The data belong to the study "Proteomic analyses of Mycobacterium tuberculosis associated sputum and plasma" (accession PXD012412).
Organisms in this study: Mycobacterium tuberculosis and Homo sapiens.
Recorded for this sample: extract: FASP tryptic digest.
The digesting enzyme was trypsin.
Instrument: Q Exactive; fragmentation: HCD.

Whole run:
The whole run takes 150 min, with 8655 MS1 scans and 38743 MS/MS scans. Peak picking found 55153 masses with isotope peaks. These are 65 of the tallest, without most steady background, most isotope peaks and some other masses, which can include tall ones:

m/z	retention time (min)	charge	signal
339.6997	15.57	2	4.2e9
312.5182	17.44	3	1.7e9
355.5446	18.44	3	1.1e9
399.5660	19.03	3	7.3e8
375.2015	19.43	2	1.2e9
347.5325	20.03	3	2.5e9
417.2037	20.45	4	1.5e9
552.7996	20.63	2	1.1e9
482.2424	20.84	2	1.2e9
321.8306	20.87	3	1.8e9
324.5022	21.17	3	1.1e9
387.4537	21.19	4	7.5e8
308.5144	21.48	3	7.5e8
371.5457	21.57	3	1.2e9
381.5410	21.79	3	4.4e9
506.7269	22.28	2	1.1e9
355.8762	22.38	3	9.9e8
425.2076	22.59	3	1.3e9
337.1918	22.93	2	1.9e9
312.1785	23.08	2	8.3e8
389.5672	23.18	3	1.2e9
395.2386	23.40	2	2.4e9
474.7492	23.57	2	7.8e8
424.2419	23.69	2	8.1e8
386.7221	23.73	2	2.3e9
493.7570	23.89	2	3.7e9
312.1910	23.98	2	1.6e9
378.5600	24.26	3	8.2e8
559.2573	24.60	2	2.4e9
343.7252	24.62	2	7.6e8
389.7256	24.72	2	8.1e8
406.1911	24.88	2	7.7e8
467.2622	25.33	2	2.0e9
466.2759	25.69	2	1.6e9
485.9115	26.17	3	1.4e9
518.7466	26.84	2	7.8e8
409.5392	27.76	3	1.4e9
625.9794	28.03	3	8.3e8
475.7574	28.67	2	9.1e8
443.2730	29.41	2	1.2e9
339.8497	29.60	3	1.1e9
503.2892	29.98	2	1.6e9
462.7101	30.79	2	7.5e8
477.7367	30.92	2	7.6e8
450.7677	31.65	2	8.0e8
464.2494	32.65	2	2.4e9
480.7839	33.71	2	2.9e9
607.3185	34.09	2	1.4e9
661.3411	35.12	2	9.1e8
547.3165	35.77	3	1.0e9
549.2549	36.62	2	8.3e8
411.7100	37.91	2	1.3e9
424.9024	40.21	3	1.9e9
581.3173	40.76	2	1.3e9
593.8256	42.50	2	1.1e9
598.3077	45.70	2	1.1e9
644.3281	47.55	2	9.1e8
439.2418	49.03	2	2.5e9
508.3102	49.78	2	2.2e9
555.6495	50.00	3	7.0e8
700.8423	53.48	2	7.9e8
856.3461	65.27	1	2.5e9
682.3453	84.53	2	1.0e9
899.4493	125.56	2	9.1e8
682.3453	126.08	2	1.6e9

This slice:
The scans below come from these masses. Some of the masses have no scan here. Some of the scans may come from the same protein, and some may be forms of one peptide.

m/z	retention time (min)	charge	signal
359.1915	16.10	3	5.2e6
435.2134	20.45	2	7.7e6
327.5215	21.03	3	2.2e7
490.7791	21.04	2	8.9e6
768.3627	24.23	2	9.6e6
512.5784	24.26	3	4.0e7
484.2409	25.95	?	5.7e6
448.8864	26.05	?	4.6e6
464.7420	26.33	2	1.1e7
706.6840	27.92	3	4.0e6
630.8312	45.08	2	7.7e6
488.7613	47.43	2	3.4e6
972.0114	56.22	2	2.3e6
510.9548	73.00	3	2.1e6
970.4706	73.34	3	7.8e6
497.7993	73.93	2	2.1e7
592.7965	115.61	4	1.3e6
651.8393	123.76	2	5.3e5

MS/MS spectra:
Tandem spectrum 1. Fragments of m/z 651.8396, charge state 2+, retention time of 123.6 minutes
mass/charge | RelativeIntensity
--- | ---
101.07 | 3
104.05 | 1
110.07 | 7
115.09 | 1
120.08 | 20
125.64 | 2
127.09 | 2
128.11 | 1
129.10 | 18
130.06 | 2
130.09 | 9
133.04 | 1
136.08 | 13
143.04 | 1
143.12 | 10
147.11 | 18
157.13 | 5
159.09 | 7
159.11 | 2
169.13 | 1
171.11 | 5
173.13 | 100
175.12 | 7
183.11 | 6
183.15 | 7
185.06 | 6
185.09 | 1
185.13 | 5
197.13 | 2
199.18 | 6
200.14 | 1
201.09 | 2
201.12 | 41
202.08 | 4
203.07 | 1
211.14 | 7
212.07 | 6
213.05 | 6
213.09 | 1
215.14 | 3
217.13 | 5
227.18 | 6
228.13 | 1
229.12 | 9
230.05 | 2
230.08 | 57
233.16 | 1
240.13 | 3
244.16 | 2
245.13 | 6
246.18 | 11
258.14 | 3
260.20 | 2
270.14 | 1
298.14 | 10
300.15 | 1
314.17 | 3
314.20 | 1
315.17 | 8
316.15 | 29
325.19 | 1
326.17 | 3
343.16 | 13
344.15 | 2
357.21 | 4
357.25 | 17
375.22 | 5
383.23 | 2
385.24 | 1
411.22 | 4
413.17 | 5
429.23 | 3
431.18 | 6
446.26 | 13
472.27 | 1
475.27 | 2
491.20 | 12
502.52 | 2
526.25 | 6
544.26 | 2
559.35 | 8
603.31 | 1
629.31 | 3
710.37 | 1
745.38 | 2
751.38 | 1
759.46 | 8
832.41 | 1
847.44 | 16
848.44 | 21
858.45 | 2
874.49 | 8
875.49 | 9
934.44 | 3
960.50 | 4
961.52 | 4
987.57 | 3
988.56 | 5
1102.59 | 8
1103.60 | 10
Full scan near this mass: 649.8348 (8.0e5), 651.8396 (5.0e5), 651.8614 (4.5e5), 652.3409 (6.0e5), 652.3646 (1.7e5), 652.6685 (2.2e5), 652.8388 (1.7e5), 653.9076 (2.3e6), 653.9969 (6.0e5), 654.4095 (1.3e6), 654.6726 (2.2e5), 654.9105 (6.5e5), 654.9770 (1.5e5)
Proposed peptides:
* DNILPFMDPLK | 99%
Ions assigned:
* 104.05 = imm M
* 120.08 = imm F
* 129.10 = y1-H2O
* 130.09 = y1-NH3
* 147.11 = y1
* 202.08 = a2
* 212.07 = b2-H2O
* 213.05 = b2-NH3
* 230.08 = b2
* 260.20 = y2
* 315.17 = a3
* 326.17 = DPL internal
* 343.16 = b3
* 357.25 = y3
* 472.27 = y4
* 491.20 = PFMD internal
* 603.31 = y5
* 847.44 = y7

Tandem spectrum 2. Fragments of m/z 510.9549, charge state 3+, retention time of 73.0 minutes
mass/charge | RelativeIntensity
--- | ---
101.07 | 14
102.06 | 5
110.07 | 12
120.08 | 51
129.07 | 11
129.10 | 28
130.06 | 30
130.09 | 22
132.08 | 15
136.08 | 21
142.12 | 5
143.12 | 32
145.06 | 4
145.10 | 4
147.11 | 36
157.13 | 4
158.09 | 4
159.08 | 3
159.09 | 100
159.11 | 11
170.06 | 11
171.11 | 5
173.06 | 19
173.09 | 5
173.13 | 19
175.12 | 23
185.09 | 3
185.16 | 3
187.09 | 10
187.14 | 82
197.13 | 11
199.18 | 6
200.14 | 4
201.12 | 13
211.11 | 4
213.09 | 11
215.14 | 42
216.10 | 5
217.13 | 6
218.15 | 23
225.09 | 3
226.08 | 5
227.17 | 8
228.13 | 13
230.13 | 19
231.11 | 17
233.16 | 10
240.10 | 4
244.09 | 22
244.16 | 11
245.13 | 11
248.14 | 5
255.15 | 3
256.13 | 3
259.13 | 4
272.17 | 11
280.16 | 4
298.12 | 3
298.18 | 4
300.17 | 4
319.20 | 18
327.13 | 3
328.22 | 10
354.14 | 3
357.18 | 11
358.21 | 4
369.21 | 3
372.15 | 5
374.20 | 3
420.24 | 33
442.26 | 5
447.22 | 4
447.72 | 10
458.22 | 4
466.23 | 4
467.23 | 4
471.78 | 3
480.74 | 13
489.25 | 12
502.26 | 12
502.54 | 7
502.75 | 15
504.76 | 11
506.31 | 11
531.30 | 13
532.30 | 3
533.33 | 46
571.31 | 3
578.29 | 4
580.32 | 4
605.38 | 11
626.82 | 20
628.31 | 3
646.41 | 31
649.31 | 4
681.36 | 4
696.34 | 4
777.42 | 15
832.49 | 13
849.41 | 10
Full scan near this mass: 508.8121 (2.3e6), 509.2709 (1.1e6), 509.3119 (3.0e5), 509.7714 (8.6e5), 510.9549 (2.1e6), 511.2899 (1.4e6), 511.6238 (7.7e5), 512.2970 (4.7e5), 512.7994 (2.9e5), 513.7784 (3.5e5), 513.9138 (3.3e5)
Proposed peptides:
* TLINEQWLLTTAK | 99%
Ions assigned:
* 101.07 = imm Q
* 102.06 = imm E
* 129.10 = y1-H2O
* 130.09 = y1-NH3
* 147.11 = y1
* 159.09 = imm W
* 187.14 = a2
* 197.13 = b2-H2O
* 200.14 = y2-H2O
* 201.12 = y2-NH3
* 215.14 = b2
* 218.15 = y2
* 319.20 = y3
* 328.22 = b3
* 354.14 = NEQ-H2O internal
* 357.18 = INE internal
* 372.15 = NEQ internal
* 420.24 = y4
* 442.26 = b4
* 471.78 = y8-H2O^2
* 533.33 = y5
* 571.31 = b5
* 646.41 = y6
* 681.36 = b6-H2O
* 832.49 = y7

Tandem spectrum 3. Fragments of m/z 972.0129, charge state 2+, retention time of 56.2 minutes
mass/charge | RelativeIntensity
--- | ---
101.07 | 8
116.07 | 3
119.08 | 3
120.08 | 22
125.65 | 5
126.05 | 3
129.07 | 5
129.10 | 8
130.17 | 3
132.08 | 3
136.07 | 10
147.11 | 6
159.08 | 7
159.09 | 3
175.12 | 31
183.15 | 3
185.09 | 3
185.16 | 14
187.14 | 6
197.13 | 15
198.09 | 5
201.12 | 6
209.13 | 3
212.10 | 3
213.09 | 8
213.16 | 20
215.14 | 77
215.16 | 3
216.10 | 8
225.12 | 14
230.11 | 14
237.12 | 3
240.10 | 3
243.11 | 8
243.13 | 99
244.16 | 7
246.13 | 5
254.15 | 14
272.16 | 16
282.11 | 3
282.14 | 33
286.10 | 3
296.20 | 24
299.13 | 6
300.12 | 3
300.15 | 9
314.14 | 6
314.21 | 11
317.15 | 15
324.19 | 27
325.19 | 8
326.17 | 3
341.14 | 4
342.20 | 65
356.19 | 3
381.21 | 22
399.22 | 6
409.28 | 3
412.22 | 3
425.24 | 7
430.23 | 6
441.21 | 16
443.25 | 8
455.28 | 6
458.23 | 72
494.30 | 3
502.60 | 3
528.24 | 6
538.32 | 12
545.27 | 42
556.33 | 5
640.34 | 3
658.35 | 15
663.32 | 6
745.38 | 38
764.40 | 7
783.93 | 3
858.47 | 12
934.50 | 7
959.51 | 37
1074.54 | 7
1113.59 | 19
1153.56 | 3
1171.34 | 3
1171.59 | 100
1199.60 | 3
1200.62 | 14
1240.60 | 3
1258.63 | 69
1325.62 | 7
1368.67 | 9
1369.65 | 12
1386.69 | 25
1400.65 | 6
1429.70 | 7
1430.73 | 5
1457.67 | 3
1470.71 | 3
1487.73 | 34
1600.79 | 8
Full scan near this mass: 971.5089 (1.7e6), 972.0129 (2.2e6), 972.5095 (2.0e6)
Proposed peptides: unknown

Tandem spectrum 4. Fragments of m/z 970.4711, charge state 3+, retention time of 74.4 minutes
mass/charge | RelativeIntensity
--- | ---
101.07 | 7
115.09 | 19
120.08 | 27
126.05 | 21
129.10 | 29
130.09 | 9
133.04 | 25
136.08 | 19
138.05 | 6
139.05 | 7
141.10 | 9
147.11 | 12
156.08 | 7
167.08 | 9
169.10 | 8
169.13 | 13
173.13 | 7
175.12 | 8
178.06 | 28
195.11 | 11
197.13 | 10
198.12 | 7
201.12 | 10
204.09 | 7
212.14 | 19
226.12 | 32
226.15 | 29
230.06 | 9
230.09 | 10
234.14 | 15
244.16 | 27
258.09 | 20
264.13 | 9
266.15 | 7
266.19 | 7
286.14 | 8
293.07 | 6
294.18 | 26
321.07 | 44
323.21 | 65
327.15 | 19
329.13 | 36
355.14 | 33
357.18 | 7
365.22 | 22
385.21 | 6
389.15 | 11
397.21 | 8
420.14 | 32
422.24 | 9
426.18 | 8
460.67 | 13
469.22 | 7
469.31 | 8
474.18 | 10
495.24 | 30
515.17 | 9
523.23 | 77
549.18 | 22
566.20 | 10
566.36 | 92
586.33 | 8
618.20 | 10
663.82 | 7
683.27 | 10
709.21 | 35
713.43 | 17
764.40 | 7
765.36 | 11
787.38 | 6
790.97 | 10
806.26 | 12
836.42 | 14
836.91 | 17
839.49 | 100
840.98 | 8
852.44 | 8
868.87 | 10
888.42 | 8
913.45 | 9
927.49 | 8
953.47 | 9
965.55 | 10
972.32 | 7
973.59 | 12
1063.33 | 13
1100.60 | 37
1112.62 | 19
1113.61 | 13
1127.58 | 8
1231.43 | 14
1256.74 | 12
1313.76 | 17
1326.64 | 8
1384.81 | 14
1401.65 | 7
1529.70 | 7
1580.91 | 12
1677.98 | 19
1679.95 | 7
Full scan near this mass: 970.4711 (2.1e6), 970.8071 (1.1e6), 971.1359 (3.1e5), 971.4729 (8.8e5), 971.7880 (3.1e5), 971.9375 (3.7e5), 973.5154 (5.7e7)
Proposed peptides: not identified

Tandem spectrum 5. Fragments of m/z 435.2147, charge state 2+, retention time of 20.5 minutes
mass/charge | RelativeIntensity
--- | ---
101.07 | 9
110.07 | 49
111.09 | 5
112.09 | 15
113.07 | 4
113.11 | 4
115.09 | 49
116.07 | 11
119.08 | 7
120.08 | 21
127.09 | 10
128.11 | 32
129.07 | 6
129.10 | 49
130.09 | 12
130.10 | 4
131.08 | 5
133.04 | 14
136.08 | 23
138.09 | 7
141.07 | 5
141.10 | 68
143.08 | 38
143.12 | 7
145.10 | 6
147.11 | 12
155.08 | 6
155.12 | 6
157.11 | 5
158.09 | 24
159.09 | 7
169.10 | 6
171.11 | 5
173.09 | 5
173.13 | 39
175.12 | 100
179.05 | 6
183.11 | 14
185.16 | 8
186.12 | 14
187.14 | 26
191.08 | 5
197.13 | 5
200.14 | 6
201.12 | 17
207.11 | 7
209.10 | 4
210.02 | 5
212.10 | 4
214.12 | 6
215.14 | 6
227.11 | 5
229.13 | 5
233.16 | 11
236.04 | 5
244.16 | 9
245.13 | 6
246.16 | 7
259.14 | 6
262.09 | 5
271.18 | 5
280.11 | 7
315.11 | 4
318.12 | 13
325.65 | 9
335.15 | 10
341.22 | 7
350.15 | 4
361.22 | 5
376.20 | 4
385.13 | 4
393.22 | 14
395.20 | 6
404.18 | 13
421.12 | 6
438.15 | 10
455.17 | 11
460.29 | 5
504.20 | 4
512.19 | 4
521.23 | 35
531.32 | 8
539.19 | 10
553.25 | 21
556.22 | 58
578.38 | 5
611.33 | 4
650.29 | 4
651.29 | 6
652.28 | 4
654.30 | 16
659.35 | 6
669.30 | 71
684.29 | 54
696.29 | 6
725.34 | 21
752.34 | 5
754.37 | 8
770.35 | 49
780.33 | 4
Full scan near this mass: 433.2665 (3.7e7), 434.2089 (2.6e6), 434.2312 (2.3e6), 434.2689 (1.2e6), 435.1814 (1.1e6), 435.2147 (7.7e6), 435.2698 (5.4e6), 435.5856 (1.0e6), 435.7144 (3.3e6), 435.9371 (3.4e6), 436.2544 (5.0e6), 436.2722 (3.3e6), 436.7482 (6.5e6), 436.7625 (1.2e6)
Proposed peptides: unidentified

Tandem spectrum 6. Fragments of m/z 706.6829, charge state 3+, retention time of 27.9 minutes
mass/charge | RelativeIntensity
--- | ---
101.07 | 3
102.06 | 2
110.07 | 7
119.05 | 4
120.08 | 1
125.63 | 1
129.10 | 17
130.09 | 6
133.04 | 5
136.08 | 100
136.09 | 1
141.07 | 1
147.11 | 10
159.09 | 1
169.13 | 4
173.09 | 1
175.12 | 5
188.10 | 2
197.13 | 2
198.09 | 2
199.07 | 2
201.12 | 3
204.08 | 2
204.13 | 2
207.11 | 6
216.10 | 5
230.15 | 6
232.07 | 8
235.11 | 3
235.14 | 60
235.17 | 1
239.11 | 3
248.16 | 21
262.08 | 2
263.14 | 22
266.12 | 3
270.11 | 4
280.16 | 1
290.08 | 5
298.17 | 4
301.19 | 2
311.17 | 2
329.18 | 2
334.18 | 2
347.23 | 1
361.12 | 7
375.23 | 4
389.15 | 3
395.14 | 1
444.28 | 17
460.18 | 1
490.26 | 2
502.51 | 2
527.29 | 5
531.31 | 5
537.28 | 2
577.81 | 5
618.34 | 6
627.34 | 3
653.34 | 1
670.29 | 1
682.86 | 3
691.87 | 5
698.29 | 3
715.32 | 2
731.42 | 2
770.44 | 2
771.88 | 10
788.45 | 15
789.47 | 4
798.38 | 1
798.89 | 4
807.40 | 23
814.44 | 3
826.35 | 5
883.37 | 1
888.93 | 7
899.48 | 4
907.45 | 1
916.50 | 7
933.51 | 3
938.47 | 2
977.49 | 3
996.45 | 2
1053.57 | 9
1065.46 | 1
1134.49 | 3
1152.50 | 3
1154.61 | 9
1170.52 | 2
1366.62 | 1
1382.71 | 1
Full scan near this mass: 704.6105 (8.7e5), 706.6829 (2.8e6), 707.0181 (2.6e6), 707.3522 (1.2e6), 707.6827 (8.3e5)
Proposed peptides:
* AC(cam)EVTHQGLSSPVTKSFNR | 90%
Ions assigned:
* 101.07 = imm Q
* 102.06 = imm E
* 110.07 = imm H
* 120.08 = imm F
* 133.04 = imm C(cam)
* 175.12 = y1
* 204.08 = a2
* 232.07 = b2
* 361.12 = b3
* 460.18 = b4
* 618.34 = y11^2
* 670.29 = a6
* 698.29 = b6
* 826.35 = b7
* 883.37 = b8
* 996.45 = b9
* 1065.46 = b10-H2O
* 1152.50 = b11-H2O
* 1170.52 = b11
* 1366.62 = b13

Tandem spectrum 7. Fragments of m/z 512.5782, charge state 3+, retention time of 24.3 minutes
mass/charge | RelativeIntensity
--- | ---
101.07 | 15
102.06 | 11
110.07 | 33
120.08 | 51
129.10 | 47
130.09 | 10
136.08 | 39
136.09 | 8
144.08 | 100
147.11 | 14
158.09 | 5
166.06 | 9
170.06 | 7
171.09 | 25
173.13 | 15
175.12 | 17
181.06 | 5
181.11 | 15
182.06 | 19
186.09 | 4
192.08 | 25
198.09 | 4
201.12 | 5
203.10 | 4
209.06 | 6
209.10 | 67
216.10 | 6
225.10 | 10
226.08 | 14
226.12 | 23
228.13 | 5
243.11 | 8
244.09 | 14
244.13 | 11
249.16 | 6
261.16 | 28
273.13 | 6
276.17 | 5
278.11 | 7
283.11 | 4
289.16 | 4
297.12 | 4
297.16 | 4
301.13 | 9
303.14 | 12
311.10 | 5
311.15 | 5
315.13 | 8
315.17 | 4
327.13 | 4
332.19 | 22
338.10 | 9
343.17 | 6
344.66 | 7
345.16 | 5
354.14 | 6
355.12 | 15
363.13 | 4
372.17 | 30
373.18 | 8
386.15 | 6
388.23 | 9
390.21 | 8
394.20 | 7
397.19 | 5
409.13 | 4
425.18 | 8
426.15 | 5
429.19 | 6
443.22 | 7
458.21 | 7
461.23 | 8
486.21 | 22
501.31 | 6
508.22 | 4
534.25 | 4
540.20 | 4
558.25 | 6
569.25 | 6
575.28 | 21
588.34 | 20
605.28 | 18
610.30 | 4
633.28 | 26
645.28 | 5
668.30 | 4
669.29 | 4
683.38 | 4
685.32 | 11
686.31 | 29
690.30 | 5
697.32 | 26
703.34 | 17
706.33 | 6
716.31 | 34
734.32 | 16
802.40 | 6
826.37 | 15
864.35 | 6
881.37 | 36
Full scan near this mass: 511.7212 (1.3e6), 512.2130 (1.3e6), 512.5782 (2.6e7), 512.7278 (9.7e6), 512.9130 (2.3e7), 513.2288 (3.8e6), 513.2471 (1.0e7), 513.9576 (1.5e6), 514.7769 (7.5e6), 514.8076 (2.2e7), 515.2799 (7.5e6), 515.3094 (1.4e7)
Proposed peptides:
* AHYGGFTVQNEANK | 99%
Ions assigned:
* 101.07 = imm Q
* 102.06 = imm E
* 110.07 = imm H
* 120.08 = imm F
* 129.10 = y1-H2O
* 130.09 = y1-NH3
* 136.08 = imm Y
* 147.11 = y1
* 173.13 = TV-CO internal
* 181.11 = a2
* 201.12 = TV internal
* 209.10 = b2
* 216.10 = NE-CO internal
* 226.08 = NE-H2O internal
* 228.13 = VQ internal
* 243.11 = QN internal
* 244.09 = NE internal
* 244.13 = y2-NH3
* 261.16 = y2
* 273.13 = HY-CO internal
* 278.11 = YGG internal
* 297.12 = NEA-H2O internal
* 301.13 = HY internal
* 315.13 = NEA internal
* 315.17 = y3-NH3
* 332.19 = y3
* 343.17 = y6-H2O^2
* 372.17 = b3
* 425.18 = YGGF internal
* 429.19 = b4
* 443.22 = y4-H2O
* 458.21 = a5
* 461.23 = y4
* 486.21 = b5
* 558.25 = y5-NH3
* 575.28 = y5
* 605.28 = a6
* 633.28 = b6
* 685.32 = y6-H2O
* 686.31 = y6-NH3
* 703.34 = y6
* 706.33 = a7
* 716.31 = b7-H2O
* 734.32 = b7
* 802.40 = y7

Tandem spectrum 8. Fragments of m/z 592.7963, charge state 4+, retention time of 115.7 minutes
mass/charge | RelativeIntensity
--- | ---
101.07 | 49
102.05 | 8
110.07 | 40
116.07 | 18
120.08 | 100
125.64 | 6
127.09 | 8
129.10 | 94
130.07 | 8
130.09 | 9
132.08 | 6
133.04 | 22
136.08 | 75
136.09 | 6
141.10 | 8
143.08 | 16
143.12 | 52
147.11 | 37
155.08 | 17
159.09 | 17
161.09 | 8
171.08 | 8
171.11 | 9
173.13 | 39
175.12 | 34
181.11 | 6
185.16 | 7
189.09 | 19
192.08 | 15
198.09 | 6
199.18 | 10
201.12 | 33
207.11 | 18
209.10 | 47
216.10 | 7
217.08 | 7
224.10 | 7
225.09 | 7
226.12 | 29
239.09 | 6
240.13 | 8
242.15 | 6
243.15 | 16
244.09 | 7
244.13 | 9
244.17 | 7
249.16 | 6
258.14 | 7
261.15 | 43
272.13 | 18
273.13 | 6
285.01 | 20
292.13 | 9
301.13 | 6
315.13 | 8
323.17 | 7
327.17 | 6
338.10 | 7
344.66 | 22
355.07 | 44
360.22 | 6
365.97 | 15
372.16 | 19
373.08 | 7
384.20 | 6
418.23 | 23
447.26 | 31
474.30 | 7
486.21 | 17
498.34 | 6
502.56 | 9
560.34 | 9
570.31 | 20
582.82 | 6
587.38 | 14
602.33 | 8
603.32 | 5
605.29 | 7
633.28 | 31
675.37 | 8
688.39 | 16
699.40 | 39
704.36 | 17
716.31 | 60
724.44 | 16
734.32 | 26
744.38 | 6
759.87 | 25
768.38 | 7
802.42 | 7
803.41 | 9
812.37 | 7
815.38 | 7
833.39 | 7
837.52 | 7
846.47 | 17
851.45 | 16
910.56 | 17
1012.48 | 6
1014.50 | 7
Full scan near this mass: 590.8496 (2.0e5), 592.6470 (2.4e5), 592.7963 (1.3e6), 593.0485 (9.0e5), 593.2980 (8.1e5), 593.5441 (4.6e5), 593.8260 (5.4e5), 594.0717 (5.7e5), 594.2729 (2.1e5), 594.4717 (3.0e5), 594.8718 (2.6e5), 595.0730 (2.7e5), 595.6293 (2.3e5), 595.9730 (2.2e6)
Relative to scan 7, this peptide measures about 832.44 Da heavier. Recurring here: that scan's b2, b3, b5, b6, b7, y1 and y2.
Proposed peptides:
* AHYGGFTVQNEANKYQISVNK | 99%
Ions assigned:
* 101.07 = imm Q
* 102.05 = imm E
* 110.07 = imm H
* 120.08 = imm F
* 129.10 = y1-H2O
* 130.09 = y1-NH3
* 136.08 = imm Y
* 147.11 = y1
* 181.11 = a2
* 209.10 = b2
* 243.15 = y2-H2O
* 244.13 = y2-NH3
* 261.15 = y2
* 315.13 = NEA internal
* 360.22 = y3
* 372.16 = b3
* 447.26 = y4
* 486.21 = b5
* 560.34 = y5
* 582.82 = y10^2
* 633.28 = b6
* 688.39 = y6
* 704.36 = y12^2
* 716.31 = b7-H2O
* 734.32 = b7
* 759.87 = y13-NH3^2
* 768.38 = y13^2
* 815.38 = b8-H2O
* 833.39 = b8
* 851.45 = y7

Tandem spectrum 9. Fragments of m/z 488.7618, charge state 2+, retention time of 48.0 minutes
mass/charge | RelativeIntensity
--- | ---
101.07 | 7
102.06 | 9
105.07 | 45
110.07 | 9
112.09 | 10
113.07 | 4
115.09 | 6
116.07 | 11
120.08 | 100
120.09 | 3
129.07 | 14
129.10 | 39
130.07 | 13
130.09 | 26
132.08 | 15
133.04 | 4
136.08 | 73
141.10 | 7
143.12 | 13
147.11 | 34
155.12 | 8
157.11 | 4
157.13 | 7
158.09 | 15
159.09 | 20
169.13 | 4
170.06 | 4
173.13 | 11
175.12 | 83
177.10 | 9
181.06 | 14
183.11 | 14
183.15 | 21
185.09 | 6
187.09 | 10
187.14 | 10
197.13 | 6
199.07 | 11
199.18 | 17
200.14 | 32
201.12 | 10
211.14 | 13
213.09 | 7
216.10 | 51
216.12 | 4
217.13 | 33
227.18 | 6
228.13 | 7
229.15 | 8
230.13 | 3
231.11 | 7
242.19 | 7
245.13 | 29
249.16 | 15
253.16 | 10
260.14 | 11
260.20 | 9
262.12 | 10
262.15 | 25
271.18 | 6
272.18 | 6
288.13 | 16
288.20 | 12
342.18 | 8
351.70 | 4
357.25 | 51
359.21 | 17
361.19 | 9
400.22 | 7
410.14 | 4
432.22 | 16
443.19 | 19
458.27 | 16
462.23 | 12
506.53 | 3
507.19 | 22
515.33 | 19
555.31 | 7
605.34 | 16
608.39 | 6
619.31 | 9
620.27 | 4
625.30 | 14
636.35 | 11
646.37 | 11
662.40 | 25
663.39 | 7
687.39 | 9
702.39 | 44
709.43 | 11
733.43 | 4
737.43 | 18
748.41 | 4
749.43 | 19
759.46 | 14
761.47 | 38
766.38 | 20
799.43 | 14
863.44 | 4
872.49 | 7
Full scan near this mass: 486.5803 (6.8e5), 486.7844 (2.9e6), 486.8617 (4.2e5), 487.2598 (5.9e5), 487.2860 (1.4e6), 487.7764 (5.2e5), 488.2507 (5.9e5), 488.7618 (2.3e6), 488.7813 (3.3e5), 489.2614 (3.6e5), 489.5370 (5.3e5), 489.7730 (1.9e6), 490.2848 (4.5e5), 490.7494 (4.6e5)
Compared with scan 1, the neutral mass is about 326.16 Da lighter. Shared peaks include that scan's y1, y2 and y3.
Proposed peptides:
* LPFM(ox)DPLK | 85%
* none of these | 15%
Ions assigned:
* 120.08 = imm F
* 129.10 = y1-H2O
* 130.09 = y1-NH3
* 147.11 = y1
* 183.15 = a2
* 211.14 = b2
* 242.19 = y2-H2O
* 260.20 = y2
* 357.25 = y3
* 400.22 = y7-CH4SO^2
* 432.22 = y7^2
* 555.31 = y5-CH4SO
* 619.31 = y5
* 620.27 = b5
* 766.38 = y6
* 799.43 = y7-CH4SO

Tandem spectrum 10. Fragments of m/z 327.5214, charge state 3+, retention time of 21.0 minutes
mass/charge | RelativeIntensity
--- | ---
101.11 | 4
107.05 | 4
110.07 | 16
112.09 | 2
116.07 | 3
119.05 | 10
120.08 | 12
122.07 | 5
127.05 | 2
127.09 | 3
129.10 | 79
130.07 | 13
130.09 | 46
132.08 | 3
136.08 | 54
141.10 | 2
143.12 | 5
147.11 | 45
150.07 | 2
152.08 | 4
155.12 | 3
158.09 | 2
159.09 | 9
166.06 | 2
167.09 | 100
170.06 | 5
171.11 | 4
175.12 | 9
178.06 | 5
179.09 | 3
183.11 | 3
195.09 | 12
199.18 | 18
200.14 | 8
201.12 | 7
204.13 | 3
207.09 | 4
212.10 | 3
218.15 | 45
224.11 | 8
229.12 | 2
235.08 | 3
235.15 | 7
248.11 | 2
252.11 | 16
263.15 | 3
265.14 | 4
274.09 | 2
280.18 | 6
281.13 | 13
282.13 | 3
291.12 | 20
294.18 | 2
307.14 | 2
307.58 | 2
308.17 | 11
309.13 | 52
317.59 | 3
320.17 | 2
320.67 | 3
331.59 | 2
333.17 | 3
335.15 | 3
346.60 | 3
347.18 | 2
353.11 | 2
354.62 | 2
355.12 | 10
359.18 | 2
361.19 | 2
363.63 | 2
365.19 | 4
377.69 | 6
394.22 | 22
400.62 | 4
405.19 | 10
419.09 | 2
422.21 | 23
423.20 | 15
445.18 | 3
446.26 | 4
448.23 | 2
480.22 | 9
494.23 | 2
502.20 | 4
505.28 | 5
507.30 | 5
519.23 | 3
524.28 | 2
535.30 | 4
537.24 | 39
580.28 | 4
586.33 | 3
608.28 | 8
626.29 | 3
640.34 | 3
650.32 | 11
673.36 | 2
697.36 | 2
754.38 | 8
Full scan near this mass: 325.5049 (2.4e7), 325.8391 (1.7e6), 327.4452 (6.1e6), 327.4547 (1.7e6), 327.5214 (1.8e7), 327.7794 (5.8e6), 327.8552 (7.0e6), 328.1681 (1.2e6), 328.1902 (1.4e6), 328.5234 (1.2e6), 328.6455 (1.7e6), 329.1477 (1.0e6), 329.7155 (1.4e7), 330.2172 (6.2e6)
Proposed peptides:
* ILGGH(cam)LDAK | 90%
Ions assigned:
* 101.11 = imm K
* 110.07 = imm H
* 129.10 = y1-H2O
* 130.09 = y1-NH3
* 147.11 = y1
* 167.09 = y3^2
* 199.18 = a2
* 200.14 = y2-H2O
* 201.12 = y2-NH3
* 218.15 = y2
* 309.13 = GGH(cam) internal
* 320.67 = y5^2
* 333.17 = y3
* 365.19 = GH(cam)L internal
* 377.69 = y7^2
* 422.21 = LGGH(cam) internal
* 423.20 = H(cam)LD internal
* 446.26 = y4
* 480.22 = GH(cam)LD internal
* 494.23 = H(cam)LDA internal
* 507.30 = a5
* 535.30 = b5
* 640.34 = y5
* 697.36 = y6
* 754.38 = y7

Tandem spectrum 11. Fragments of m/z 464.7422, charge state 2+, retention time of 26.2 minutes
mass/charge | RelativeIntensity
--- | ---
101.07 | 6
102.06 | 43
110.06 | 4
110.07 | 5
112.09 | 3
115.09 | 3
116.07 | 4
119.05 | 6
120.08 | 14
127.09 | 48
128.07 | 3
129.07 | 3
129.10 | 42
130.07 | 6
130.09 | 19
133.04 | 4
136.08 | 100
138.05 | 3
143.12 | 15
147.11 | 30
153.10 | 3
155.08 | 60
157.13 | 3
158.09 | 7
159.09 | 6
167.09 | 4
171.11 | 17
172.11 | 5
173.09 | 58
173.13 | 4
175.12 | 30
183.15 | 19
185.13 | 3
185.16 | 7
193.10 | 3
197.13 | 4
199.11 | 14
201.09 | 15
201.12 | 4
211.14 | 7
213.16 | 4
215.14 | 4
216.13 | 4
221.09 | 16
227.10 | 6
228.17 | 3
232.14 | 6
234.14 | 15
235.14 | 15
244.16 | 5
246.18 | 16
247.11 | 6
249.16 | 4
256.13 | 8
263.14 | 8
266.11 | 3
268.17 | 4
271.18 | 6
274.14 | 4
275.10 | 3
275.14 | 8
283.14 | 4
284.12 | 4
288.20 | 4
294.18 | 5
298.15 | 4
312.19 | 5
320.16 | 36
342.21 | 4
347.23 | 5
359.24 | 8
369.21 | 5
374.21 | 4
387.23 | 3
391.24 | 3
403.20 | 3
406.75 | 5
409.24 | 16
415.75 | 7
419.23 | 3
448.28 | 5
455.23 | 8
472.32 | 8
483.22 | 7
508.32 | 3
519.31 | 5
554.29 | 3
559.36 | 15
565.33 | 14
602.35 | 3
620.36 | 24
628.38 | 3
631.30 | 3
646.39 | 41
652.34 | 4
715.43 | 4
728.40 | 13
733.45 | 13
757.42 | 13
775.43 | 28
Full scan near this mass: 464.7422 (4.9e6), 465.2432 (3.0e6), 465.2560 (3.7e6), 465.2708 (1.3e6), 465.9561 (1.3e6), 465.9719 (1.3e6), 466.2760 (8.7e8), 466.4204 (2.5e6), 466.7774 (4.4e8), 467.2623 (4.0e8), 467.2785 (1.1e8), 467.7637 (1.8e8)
Proposed peptides:
* AEYGVYVK | 95%
Ions assigned:
* 102.06 = imm E
* 129.10 = y1-H2O
* 130.09 = y1-NH3
* 136.08 = imm Y
* 147.11 = y1
* 173.09 = a2
* 201.09 = b2
* 228.17 = y2-H2O
* 246.18 = y2
* 320.16 = YGV internal
* 409.24 = y3
* 419.23 = GVYV internal
* 483.22 = YGVY internal
* 508.32 = y4
* 565.33 = y5
* 728.40 = y6

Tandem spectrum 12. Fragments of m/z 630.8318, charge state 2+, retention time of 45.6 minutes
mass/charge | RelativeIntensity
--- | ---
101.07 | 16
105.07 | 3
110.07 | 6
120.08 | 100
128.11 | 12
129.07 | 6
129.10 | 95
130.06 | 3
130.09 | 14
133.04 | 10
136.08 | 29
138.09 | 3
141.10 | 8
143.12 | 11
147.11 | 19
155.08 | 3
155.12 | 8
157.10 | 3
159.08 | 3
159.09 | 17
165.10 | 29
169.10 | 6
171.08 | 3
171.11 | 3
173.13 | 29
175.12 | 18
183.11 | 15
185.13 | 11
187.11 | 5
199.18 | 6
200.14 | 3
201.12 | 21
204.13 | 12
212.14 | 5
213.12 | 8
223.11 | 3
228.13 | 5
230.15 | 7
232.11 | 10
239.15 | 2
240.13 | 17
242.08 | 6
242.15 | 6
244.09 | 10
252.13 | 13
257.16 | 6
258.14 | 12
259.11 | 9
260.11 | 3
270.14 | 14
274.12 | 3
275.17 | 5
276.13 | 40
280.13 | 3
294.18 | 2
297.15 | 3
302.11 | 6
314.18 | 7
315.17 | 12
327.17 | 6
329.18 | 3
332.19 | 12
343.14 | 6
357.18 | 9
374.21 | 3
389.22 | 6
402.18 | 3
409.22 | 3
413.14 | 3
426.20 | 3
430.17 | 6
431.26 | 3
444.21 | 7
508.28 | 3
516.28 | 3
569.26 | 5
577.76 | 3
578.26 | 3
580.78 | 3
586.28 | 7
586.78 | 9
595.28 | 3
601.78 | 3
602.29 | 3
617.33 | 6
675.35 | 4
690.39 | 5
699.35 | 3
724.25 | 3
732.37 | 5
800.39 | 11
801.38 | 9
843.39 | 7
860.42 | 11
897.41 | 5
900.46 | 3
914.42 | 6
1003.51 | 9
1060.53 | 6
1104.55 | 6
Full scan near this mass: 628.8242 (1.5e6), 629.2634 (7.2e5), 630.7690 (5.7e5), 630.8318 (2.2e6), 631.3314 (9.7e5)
Proposed peptides: not identified

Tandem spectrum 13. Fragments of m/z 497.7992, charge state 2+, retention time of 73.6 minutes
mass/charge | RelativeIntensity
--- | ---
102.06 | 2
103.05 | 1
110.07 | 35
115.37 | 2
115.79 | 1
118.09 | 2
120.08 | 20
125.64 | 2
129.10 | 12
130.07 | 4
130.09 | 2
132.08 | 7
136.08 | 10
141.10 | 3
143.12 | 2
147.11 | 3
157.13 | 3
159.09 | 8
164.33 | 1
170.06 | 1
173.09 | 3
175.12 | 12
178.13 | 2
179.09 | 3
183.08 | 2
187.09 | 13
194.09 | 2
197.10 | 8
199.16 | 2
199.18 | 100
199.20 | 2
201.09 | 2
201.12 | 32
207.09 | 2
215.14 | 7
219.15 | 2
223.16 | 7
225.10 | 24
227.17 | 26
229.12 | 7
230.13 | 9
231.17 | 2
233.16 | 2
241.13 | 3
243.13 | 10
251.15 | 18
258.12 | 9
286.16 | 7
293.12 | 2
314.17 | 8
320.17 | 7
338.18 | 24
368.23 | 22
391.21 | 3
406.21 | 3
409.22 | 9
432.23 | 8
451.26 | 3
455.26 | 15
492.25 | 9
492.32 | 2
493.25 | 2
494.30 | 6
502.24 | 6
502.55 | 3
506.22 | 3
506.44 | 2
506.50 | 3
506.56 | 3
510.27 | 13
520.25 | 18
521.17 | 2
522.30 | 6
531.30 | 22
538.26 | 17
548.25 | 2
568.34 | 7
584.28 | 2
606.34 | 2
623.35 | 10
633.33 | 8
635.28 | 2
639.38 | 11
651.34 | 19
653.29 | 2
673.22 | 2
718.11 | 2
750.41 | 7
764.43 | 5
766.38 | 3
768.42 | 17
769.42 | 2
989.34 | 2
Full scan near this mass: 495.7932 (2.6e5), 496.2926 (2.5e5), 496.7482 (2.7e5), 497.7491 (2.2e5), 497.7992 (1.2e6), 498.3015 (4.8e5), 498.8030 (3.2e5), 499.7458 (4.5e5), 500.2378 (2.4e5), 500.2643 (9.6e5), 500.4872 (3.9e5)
Proposed peptides:
* LLEALSHLV | 99%
Ions assigned:
* 102.06 = imm E
* 110.07 = imm H
* 118.09 = y1
* 199.18 = a2
* 227.17 = b2
* 231.17 = y2
* 314.17 = LEA internal
* 320.17 = LSH-H2O internal
* 338.18 = LSH internal
* 368.23 = y3
* 409.22 = ALSH internal
* 451.26 = LSHL internal
* 455.26 = y4
* 568.34 = y5
* 639.38 = y6
* 750.41 = y7-H2O
* 764.43 = b7
* 768.42 = y7

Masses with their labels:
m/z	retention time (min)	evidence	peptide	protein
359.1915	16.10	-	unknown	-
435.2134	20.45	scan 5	unknown	-
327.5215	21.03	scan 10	ILGGH(cam)LDAK	HP (or a close relative)
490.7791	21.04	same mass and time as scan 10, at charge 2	ILGGH(cam)LDAK	HP (or a close relative)
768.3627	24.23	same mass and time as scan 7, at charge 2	AHYGGFTVQNEANK	FGB
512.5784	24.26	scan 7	AHYGGFTVQNEANK	FGB
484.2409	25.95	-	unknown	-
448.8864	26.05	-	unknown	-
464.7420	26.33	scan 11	AEYGVYVK	HP (or a close relative)
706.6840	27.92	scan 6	AC(cam)EVTHQGLSSPVTKSFNR	Immunoglobulin kappa light chain (P0DOX7) (or a close relative)
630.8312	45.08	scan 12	unknown	-
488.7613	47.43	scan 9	LPFM(ox)DPLK	SCGB3A2
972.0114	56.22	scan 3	unknown	-
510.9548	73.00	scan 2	TLINEQWLLTTAK	HP (or a close relative)
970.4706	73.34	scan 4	unknown	-
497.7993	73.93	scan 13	LLEALSHLV	SCGB3A2
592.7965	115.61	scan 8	AHYGGFTVQNEANKYQISVNK	FGB
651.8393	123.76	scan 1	DNILPFMDPLK	SCGB3A2

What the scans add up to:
- Scans 1, 9 and 13: 3 peptides of Secretoglobin family 3A member 2 (SCGB3A2, Q96PL1). These scans cover residues 40-50 and 85-93 of its 93 residues.
- Scans 2, 10 and 11: 3 peptides of Haptoglobin (HP, P00738). These scans cover residues 162-170, 190-202 and 384-391 of its 406 residues. Each could also come from a close relative.
- Scans 7 and 8: 2 peptides of Fibrinogen beta chain (FGB, P02675). These scans cover residues 354-374 of its 491 residues.